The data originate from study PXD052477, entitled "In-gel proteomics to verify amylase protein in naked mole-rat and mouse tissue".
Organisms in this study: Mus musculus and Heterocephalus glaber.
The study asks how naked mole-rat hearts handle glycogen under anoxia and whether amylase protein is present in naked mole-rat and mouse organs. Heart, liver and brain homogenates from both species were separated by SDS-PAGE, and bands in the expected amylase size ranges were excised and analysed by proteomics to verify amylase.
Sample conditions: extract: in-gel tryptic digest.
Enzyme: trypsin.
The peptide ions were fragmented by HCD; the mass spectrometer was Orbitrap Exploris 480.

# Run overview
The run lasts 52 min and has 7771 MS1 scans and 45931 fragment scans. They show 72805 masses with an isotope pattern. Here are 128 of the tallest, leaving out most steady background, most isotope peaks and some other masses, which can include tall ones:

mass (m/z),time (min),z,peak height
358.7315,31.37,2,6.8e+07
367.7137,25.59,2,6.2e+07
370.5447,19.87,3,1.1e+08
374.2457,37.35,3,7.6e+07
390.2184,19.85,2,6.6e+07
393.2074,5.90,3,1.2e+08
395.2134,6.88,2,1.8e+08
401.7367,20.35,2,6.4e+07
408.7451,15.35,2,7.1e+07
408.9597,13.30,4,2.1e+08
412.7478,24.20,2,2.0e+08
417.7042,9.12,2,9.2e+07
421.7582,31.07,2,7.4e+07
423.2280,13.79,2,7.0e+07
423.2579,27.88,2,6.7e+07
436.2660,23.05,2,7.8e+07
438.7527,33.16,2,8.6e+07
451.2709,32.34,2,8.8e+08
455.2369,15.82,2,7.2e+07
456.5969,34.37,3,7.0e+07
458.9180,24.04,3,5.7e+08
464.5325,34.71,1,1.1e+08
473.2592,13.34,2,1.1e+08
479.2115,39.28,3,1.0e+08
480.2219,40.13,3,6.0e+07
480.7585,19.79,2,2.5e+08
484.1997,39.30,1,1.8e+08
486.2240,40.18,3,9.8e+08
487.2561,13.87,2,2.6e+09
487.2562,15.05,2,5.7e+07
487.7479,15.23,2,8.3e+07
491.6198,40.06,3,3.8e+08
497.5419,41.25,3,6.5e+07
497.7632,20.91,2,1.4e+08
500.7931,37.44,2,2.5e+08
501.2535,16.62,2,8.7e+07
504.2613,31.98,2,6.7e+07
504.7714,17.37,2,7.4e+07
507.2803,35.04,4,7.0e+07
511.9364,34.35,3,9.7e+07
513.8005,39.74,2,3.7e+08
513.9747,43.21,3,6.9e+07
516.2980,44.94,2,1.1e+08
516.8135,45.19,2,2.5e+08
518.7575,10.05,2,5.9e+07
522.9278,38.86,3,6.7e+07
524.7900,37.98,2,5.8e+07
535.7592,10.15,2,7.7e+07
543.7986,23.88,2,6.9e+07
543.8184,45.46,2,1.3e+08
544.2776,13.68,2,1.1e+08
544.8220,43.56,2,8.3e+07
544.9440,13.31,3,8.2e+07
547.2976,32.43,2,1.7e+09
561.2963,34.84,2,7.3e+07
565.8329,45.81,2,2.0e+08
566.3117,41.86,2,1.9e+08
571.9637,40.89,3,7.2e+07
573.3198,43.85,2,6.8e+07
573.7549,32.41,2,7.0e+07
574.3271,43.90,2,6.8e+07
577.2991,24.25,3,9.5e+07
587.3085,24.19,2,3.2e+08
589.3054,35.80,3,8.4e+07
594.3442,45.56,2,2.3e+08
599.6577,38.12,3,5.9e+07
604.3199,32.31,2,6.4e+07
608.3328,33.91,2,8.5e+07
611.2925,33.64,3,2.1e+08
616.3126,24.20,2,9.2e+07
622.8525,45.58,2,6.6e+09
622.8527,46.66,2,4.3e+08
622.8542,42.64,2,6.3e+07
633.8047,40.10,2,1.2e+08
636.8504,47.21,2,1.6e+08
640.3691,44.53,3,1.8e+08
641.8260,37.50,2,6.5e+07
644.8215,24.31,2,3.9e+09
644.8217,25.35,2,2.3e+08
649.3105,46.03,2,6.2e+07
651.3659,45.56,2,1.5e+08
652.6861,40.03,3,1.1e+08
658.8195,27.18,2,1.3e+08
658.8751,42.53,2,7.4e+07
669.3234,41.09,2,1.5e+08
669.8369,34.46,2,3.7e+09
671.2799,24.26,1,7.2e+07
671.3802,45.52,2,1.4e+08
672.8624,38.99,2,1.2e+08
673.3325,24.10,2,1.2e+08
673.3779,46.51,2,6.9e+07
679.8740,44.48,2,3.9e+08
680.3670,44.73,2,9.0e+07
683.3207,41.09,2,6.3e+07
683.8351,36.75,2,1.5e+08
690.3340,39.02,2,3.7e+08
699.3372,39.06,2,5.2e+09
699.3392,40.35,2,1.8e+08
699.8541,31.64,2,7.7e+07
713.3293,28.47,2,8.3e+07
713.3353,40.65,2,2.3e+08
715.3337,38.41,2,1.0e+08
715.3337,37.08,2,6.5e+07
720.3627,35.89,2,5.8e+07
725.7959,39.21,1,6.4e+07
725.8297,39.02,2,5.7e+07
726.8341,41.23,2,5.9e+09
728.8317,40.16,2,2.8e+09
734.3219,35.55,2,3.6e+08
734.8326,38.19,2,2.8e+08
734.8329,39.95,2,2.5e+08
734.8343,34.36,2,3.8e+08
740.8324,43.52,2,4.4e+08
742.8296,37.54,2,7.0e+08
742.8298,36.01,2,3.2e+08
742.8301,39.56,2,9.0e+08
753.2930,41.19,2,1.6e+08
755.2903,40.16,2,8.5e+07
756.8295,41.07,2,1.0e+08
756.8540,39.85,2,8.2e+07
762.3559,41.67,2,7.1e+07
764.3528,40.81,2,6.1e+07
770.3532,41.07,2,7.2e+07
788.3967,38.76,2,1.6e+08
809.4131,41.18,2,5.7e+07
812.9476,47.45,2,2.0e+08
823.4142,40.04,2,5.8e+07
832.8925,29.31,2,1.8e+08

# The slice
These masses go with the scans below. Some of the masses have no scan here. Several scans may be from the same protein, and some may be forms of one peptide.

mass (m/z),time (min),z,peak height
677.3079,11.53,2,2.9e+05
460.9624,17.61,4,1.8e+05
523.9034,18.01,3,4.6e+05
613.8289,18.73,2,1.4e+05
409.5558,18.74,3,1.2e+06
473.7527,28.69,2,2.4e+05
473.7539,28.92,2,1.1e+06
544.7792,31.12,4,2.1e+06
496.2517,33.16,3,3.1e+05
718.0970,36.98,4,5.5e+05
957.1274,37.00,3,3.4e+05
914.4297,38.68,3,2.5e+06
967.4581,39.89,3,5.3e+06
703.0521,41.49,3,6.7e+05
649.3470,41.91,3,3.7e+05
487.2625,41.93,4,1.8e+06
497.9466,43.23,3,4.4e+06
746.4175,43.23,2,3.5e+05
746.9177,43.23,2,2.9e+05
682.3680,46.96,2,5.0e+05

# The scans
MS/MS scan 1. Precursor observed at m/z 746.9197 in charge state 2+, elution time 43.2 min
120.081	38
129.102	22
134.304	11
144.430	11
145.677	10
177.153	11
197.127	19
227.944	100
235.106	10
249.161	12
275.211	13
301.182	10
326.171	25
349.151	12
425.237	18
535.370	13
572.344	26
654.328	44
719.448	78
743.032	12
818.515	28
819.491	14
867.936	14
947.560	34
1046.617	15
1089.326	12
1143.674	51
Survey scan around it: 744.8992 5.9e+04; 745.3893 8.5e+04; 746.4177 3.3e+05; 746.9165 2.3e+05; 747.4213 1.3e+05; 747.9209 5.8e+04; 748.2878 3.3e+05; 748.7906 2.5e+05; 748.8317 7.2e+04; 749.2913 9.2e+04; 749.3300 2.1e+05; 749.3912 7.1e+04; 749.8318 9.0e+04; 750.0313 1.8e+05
Assignment: FSNPVEVPSFLKK picked at isotope +1 (0.99)
Marked peaks: y6 = 719.45; y10 = 1143.67; imm F = 120.08; y8 = 947.56; y7 = 818.52; y10++ = 572.34; internal PVE = 326.17; y1-H2O = 129.10; internal PV = 197.13; internal PVEV = 425.24; y9 = 1046.62; y4 = 535.37; y2 = 275.21; b3 = 349.15; b2 = 235.11

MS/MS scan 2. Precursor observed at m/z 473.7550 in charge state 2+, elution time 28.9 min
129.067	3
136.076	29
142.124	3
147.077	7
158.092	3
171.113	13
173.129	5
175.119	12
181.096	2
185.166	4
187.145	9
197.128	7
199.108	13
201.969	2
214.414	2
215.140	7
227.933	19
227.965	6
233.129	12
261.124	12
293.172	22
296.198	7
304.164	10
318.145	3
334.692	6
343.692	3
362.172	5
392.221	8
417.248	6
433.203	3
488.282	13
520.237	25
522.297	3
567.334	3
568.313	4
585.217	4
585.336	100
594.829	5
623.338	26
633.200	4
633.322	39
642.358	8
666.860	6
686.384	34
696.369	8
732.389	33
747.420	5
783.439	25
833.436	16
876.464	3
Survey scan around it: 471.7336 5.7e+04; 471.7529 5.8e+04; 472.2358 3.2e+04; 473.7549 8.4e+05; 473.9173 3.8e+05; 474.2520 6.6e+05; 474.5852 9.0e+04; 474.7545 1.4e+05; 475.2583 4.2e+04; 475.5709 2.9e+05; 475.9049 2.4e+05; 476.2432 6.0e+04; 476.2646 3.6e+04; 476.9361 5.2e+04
Assignment: YPTPALER (0.99)
Marked peaks: y5 = 585.34; y6 = 686.38; imm Y = 136.08; y7 = 783.44; y5++ = 293.17; internal PT = 199.11; internal PT-CO = 171.11; y4 = 488.28; a2 = 233.13; y1 = 175.12; b2 = 261.12; y2 = 304.16; y7++ = 392.22; y3 = 417.25; y6-H2O++ = 334.69; b3 = 362.17; y5-NH3 = 568.31; y1-NH3 = 158.09; y6++ = 343.69; internal PT-H2O = 181.10

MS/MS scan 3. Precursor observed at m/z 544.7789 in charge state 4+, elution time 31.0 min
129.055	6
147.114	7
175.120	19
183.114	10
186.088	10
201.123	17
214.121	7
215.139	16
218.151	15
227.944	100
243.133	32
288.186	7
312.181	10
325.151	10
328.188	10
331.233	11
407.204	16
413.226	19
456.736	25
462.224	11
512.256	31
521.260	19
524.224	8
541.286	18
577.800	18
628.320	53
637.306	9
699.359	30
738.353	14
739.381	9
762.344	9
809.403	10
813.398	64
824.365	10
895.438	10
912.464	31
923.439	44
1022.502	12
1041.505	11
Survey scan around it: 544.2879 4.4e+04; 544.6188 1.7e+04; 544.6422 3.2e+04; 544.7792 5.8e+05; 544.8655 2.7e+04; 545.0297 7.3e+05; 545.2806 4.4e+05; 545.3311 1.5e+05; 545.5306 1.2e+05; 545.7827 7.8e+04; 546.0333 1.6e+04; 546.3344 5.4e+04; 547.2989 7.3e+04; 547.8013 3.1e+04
Assignment: SGNQHLTANVLEVNASQTHR (0.99)
Marked peaks: y7 = 813.40; y5 = 628.32; b9 = 923.44; internal LE = 243.13; y8 = 912.46; y9-H2O++ = 512.26; y6 = 699.36; y8++ = 456.74; y1 = 175.12; y3 = 413.23; y9++ = 521.26; y10++ = 577.80; y4 = 541.29; y7++ = 407.20; internal LT = 215.14; b7 = 738.35; b10 = 1022.50; y9 = 1041.51; b9++ = 462.22; y8-NH3 = 895.44; b8 = 809.40; y2 = 312.18; internal AN = 186.09; b6 = 637.31; b14++ = 739.38; b5 = 524.22; internal NV = 214.12

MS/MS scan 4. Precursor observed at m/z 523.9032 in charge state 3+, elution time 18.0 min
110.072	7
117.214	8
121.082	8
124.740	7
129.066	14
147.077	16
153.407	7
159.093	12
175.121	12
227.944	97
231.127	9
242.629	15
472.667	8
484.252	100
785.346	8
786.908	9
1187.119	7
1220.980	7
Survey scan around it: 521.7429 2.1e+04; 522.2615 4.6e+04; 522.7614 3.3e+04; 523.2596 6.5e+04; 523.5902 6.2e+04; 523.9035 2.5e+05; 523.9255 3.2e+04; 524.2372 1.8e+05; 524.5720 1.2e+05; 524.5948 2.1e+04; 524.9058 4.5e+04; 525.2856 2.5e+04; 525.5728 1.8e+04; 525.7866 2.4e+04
Assignment: SSTEKHDWDPPDR (0.75)
Marked peaks: y4 = 484.25; a2 = 147.08; y4++ = 242.63; imm W = 159.09; y1 = 175.12; b7 = 785.35; imm H = 110.07

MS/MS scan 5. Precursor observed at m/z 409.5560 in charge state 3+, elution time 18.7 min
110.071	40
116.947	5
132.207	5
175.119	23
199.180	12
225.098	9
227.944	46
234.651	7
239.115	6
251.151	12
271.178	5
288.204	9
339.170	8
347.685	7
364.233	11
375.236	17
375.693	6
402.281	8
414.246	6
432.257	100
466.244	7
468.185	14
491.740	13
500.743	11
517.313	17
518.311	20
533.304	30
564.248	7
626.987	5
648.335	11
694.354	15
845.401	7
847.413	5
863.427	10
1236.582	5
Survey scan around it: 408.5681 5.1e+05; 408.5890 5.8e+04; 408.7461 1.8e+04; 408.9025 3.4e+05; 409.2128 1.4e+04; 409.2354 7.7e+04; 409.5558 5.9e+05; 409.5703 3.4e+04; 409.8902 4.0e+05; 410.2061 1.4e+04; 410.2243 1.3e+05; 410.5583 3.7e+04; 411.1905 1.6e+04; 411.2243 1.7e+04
Assignment: LIHSQDTGSLR (0.99)
Marked peaks: y4 = 432.26; imm H = 110.07; y5 = 533.30; y1 = 175.12; y3 = 375.24; b6 = 694.35; internal HSQD = 468.19; y9-H2O++ = 491.74; internal IH = 251.15; a2 = 199.18; b3 = 364.23; y9++ = 500.74; y6 = 648.34; y8 = 863.43; internal HS = 225.10; y2 = 288.20; b6-NH3++ = 339.17; b6++ = 347.69; y8-H2O = 845.40; internal IHSQ = 466.24; y4-H2O = 414.25; y2-NH3 = 271.18

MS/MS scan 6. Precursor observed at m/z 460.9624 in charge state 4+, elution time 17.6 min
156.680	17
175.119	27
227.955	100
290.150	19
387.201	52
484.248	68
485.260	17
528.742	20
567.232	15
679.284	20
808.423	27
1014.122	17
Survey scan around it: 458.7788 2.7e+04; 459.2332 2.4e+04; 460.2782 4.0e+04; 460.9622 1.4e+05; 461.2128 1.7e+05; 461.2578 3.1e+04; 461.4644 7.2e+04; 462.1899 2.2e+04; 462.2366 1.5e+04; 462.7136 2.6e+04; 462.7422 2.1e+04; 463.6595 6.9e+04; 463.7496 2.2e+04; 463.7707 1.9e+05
Assignment: DRSSTEKHDWDPPDR (0.90)
Marked peaks: y4 = 484.25; y3 = 387.20; y1 = 175.12; b9++ = 528.74; b11++ = 679.28; y2 = 290.15

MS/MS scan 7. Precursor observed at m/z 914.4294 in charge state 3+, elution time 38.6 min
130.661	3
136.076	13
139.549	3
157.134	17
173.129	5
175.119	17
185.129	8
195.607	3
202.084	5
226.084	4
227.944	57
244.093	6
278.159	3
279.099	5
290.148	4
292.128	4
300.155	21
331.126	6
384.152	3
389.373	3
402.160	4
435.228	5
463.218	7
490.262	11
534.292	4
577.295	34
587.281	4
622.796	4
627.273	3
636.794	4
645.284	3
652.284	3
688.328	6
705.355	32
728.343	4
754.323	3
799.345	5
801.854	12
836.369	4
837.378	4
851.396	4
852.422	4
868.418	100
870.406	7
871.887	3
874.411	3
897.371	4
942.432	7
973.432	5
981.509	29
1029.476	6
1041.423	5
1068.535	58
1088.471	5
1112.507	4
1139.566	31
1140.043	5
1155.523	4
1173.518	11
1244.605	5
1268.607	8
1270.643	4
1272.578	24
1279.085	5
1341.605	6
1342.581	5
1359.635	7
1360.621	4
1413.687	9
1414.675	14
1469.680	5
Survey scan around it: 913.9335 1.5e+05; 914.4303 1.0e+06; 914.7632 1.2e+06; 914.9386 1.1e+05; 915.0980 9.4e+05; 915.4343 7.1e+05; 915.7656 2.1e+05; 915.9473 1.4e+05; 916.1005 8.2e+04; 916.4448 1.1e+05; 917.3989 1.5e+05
Assignment: ALDYVQDHSSGVSNEASIYQSSIDR (0.99)
Marked peaks: y7 = 868.42; y9 = 1068.54; y5 = 577.30; y6 = 705.36; y10 = 1139.57; y8 = 981.51; b12 = 1272.58; b3 = 300.16; a2 = 157.13; y1 = 175.12; imm Y = 136.08; b15++ = 801.85; y4 = 490.26; b11 = 1173.52; b2 = 185.13; y11 = 1268.61; b4 = 463.22; b8 = 942.43; b13 = 1359.64; b9 = 1029.48; internal QD = 244.09; y6-NH3 = 688.33; internal SNE = 331.13; b13-H2O = 1341.61; a4 = 435.23; internal DY = 279.10; b13-NH3 = 1342.58; internal SN = 202.08; y13 = 1469.68; y23++ = 1279.09; y21++ = 1140.04; internal SNEA = 402.16; y2 = 290.15; internal YQ = 292.13; b16++ = 837.38; y7-NH3 = 851.40; b14-H2O++ = 728.34; b12++ = 636.79; b11-H2O = 1155.52; b17-H2O++ = 871.89

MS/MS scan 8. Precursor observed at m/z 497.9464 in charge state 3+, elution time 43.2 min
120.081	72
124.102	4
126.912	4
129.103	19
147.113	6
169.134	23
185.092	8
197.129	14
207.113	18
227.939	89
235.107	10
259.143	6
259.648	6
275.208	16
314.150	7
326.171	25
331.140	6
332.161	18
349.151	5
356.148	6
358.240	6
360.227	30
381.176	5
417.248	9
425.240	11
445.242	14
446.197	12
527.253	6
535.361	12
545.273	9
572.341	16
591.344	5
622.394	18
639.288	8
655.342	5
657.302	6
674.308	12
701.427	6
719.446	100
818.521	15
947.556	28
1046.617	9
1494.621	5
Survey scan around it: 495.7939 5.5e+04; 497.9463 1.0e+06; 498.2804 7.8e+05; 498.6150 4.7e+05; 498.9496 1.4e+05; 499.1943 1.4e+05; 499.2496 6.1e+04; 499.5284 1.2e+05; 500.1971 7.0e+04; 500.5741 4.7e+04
Assignment: FSNPVEVPSFLKK (0.99)
Marked peaks: y6 = 719.45; imm F = 120.08; y6++ = 360.23; y8 = 947.56; internal PVE = 326.17; internal PV-CO = 169.13; y1-H2O = 129.10; y5 = 622.39; internal PSF = 332.16; a2 = 207.11; y10++ = 572.34; y2 = 275.21; y7 = 818.52; internal PV = 197.13; internal PSFL = 445.24; b6 = 674.31; b4 = 446.20; y4 = 535.36; internal PVEV = 425.24; b2 = 235.11; b5 = 545.27; y9 = 1046.62; internal PS = 185.09; internal PSF-H2O = 314.15; y1 = 147.11; y6-H2O = 701.43; b3-H2O = 331.14; b3 = 349.15

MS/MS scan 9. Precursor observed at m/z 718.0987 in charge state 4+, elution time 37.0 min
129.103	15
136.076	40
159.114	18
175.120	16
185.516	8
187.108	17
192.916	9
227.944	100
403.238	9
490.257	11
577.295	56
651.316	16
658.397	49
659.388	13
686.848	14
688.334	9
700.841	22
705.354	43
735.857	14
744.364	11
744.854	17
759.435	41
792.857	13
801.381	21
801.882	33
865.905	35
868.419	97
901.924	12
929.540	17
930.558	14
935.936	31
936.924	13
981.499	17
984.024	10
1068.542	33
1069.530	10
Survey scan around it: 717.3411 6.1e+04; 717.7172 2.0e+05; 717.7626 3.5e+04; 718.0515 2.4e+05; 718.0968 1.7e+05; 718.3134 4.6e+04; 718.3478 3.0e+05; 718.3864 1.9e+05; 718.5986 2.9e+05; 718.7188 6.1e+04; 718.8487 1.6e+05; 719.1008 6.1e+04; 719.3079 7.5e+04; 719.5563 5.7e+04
Against scan 7, this peptide measures about 128.10 Da heavier. Recurring here: that scan's y1, y4, y5, y6, y7, y8 and y9. Moved by the same mass, divided by the ion's charge: scan 7's b12++ to 700.84 (b13++ here), b15++ to 865.91 (b16++ here).
Assignment: KALDYVQDHSSGVSNEASIYQSSIDR (0.99)
Marked peaks: y7 = 868.42; y5 = 577.30; y6 = 705.35; imm Y = 136.08; b16++ = 865.91; b15++ isotope = 801.88; y9 = 1068.54; b18-H2O++ = 935.94; b13++ = 700.84; b15++ = 801.38; internal VS-CO = 159.11; internal VS = 187.11; y8 = 981.50; b12++ = 651.32; y1 = 175.12; b14-NH3++ = 735.86; b15-NH3++ = 792.86; b14++ = 744.36; y4 = 490.26; y6-NH3 = 688.33; y3 = 403.24

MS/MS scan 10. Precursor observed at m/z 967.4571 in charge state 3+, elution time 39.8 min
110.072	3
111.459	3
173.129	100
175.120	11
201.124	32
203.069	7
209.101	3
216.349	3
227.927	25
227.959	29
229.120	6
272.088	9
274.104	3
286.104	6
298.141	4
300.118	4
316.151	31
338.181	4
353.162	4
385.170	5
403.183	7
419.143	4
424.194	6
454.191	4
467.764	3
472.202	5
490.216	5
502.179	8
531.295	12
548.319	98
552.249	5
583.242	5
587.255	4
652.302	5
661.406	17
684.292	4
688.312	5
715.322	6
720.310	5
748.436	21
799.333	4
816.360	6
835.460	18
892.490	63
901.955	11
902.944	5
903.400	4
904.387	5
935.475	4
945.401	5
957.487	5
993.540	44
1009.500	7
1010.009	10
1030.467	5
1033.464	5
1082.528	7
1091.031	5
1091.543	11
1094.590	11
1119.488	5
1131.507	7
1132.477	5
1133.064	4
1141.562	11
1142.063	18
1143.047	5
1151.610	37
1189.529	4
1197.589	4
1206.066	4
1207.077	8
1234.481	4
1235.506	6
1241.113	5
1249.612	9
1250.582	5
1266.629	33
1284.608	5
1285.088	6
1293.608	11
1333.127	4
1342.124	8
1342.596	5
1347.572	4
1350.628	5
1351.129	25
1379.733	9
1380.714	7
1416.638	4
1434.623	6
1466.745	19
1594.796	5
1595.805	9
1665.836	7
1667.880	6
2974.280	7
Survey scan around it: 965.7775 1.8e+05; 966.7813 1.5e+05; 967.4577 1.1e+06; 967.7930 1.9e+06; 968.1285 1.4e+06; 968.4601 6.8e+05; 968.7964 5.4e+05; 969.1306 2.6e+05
Assignment: SLDSSETYSQHAQSLDGTTGSSIPLYR (0.99)
Marked peaks: a2 = 173.13; y4 = 548.32; y8 = 892.49; y9 = 993.54; y11 = 1151.61; y12 = 1266.63; b2 = 201.12; b3 = 316.15; y6 = 748.44; y14 = 1466.75; y7 = 835.46; y21++ isotope = 1142.06; y5 = 661.41; y4-NH3 = 531.30; y17++ = 901.96; y1 = 175.12; y21++ = 1141.56; y10 = 1094.59; y19++ isotope = 1010.01; y23++ = 1249.61; y13 = 1379.73; y15 isotope = 1595.81; y25-NH3++ = 1342.12; y20-NH3++ = 1082.53; b4 = 403.18; internal DS = 203.07; y16 = 1665.84; y19++ = 1009.50; internal SQHA = 424.19; internal LD = 229.12; b11 = 1235.51; b13 = 1434.62; b18-H2O++ = 945.40; b4-H2O = 385.17; y18-NH3++ = 957.49; y25++ = 1350.63; b7 = 720.31; y20++ = 1091.03; b5-H2O = 472.20; b20++ = 1033.46; b5 = 490.22; y24-NH3++ = 1284.61; y15 = 1594.80; y21-NH3++ = 1133.06; y2 = 338.18; y22++ = 1206.07; b3-H2O = 298.14; internal DSSE = 419.14; internal DGT = 274.10; imm H = 110.07

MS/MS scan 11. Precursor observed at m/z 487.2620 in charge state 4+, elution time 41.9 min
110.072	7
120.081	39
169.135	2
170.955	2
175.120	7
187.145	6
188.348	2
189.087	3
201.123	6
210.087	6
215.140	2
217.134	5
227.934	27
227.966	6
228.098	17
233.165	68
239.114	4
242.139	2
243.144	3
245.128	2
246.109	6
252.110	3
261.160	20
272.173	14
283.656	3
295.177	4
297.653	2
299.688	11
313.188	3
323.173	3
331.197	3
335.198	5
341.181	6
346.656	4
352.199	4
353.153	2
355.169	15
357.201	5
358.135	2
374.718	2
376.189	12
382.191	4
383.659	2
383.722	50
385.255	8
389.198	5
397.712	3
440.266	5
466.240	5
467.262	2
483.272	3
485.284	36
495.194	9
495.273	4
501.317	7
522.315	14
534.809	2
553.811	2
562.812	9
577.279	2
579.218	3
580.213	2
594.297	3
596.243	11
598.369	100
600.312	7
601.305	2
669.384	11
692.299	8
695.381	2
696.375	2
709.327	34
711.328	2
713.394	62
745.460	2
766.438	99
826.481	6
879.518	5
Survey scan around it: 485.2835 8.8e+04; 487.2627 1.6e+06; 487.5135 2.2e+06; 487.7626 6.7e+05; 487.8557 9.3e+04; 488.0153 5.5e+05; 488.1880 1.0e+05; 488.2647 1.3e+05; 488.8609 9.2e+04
Assignment: LTHNQDLGSTIPFHIPR (0.99)
Marked peaks: y6 = 766.44; y6++ = 383.72; imm F = 120.08; b6 = 709.33; internal GST-H2O = 228.10; b6++ = 355.17; y4 = 522.32; y2 = 272.17; y5 = 669.38; y10++ = 562.81; internal HNQD = 495.19; y3 = 385.26; b6-NH3 = 692.30; imm H = 110.07; y1 = 175.12; a2 = 187.15; internal GST = 246.11; internal PF-CO = 217.13; b4 = 466.24; y7 = 879.52; y7++ = 440.27; y5++ = 335.20; b3 = 352.20; b6-NH3++ = 346.66; internal TH = 239.11; internal PFH = 382.19; internal IPFH = 495.27; b5 = 594.30; internal ST = 189.09; internal HN = 252.11; b5++ = 297.65; b2 = 215.14; internal PF = 245.13; y10-H2O++ = 553.81; internal NQD = 358.14; b5-NH3 = 577.28

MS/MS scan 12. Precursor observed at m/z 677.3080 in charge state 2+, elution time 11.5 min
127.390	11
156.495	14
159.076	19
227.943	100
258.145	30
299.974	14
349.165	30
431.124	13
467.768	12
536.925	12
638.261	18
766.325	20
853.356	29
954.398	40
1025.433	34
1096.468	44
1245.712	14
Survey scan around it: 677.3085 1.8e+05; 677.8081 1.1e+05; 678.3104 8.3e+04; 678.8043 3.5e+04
Assignment: SAVAATSQSSDC[Carbamidomethyl]R[Methyl] (0.80); SAVAATSQSSD[Methyl]C[Carbamidomethyl]R (0.10)
Marked peaks, taking the likeliest candidate: y10 = 1096.47; y8 = 954.40; y9 = 1025.43; y2 = 349.17; b3 = 258.15; y7 = 853.36; y6 = 766.33; b2 = 159.08; y5 = 638.26

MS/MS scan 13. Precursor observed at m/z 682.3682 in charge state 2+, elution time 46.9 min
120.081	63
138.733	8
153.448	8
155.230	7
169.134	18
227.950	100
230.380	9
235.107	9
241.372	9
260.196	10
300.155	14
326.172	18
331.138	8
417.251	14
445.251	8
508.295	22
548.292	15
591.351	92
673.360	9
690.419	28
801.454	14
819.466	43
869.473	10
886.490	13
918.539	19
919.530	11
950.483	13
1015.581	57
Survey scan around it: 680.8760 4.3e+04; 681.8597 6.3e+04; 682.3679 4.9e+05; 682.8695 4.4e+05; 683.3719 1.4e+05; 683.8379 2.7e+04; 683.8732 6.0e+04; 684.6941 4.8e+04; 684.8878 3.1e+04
Against scan 8, the neutral mass is about 128.10 Da lighter. The peaks in common include scan 8's b2. Shifted by that mass, divided by the ion's charge: that scan's y6 to 591.35 (y5 here), y7 to 690.42 (y6 here), y8 to 819.47 (y7 here), y9 to 918.54 (y8 here), y10++ to 508.30 (y9++ here).
Assignment: FSNPVEVPSFLK (0.99)
Marked peaks: y5 = 591.35; imm F = 120.08; y9 = 1015.58; y7 = 819.47; y6 = 690.42; y9++ = 508.30; y8 = 918.54; internal PVE = 326.17; y7-H2O = 801.45; y2 = 260.20; b2 = 235.11; p-H2O++ = 673.36; b3-H2O = 331.14

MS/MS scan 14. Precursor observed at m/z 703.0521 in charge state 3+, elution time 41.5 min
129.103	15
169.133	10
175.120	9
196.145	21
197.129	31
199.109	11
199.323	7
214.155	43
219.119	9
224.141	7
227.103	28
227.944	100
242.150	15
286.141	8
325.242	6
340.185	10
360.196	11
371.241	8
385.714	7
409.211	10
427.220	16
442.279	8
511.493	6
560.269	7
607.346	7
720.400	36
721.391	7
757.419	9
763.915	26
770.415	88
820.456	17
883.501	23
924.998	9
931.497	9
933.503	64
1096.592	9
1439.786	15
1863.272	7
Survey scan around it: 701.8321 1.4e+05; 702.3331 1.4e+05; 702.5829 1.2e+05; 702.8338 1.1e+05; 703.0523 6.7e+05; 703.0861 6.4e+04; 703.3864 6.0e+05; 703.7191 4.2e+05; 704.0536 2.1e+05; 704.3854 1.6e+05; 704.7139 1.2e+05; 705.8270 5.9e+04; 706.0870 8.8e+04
Assignment: QLPELSPETTKIPLQQER (0.99)
Marked peaks: y6 = 770.42; y16++ = 933.50; a2 = 214.16; y12++ = 720.40; internal PE = 227.10; y13++ = 763.92; y7 = 883.50; y14++ = 820.46; internal PELS = 427.22; y12 = 1439.79; b2 = 242.15; internal PE-CO = 199.11; internal LPE = 340.19; y16-NH3++ = 925.00; y1 = 175.12; y6++ = 385.71; b2-H2O = 224.14; y10++ = 607.35

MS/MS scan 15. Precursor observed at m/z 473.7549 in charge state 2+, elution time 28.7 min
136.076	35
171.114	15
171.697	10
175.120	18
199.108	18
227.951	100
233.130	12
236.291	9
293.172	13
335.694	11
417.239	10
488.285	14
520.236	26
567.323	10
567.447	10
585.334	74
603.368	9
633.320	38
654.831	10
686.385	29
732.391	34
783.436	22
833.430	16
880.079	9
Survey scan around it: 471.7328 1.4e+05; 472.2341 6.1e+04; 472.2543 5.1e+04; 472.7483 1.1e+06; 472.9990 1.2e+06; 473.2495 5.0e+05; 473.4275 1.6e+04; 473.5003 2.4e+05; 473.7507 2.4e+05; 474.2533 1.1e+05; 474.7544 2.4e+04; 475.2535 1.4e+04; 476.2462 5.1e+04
Same precursor as scan 2 and at about the same time. Shared peaks include that scan's y1, y3, y4, y5, y5++, y6 and y7.
Assignment: YPTPALER (0.99)
Marked peaks: y5 = 585.33; imm Y = 136.08; y6 = 686.39; y7 = 783.44; y1 = 175.12; internal PT = 199.11; internal PT-CO = 171.11; y4 = 488.29; y5++ = 293.17; a2 = 233.13; y3 = 417.24; y5-H2O = 567.32

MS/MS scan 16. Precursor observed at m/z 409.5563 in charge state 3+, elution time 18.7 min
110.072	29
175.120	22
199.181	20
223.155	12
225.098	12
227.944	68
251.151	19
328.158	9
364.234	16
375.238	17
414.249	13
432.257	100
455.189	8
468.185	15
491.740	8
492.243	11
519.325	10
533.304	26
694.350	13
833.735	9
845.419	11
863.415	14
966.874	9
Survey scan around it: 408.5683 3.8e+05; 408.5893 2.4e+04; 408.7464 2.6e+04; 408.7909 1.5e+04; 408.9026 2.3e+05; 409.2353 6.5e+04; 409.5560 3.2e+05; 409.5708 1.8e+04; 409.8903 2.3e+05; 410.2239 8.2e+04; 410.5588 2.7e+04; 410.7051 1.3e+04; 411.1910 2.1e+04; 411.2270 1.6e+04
The same precursor as scan 5 and at about the same time. The peaks in common include that scan's b3, b6, y1, y3, y4, y5 and y8.
Assignment: LIHSQDTGSLR (0.98)
Marked peaks: y4 = 432.26; imm H = 110.07; y5 = 533.30; y1 = 175.12; a2 = 199.18; internal IH = 251.15; y3 = 375.24; b3 = 364.23; internal HSQD = 468.19; y8 = 863.42; y4-H2O = 414.25; b6 = 694.35; internal IH-CO = 223.16; internal HS = 225.10; y8-H2O = 845.42; y9-H2O++ = 491.74

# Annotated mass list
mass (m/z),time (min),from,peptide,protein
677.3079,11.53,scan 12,SAVAATSQSSDC[Carbamidomethyl]R[Methyl] (site uncertain),Sorbs2
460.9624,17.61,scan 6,DRSSTEKHDWDPPDR,Sorbs2
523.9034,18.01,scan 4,SSTEKHDWDPPDR (uncertain),"Sorbs2, if the peptide is right"
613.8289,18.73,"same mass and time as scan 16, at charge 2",LIHSQDTGSLR,Sorbs2
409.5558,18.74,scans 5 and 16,LIHSQDTGSLR,Sorbs2
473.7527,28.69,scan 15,YPTPALER,Sorbs2
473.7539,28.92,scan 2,YPTPALER,Sorbs2
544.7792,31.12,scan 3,SGNQHLTANVLEVNASQTHR,Sorbs2
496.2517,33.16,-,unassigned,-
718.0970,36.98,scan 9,KALDYVQDHSSGVSNEASIYQSSIDR,Sorbs2
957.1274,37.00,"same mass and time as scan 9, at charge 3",KALDYVQDHSSGVSNEASIYQSSIDR,Sorbs2
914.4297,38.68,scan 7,ALDYVQDHSSGVSNEASIYQSSIDR,Sorbs2
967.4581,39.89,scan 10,SLDSSETYSQHAQSLDGTTGSSIPLYR,Sorbs2
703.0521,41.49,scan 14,QLPELSPETTKIPLQQER,Sorbs2
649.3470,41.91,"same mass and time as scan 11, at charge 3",LTHNQDLGSTIPFHIPR,Sorbs2
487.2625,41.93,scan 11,LTHNQDLGSTIPFHIPR,Sorbs2
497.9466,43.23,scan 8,FSNPVEVPSFLKK,Sorbs2
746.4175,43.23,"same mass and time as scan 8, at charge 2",FSNPVEVPSFLKK,Sorbs2
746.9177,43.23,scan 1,FSNPVEVPSFLKK picked at isotope +1,Sorbs2
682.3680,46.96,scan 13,FSNPVEVPSFLK,Sorbs2

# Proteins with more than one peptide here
- Scans 1, 2, 3, 5, 6, 7, 8, 9, 10, 11, 12, 13, 14, 15 and 16: 12 peptides of Sorbin and SH3 domain-containing protein 2 isoform X1 (Sorbs2, A0AAX6TIJ3, Heterocephalus glaber). These scans cover residues 203-232, 266-283, 286-318, 373-391, 491-517, 640-654 and 768-793 of its 1687 residues. Scan 4 may belong here too.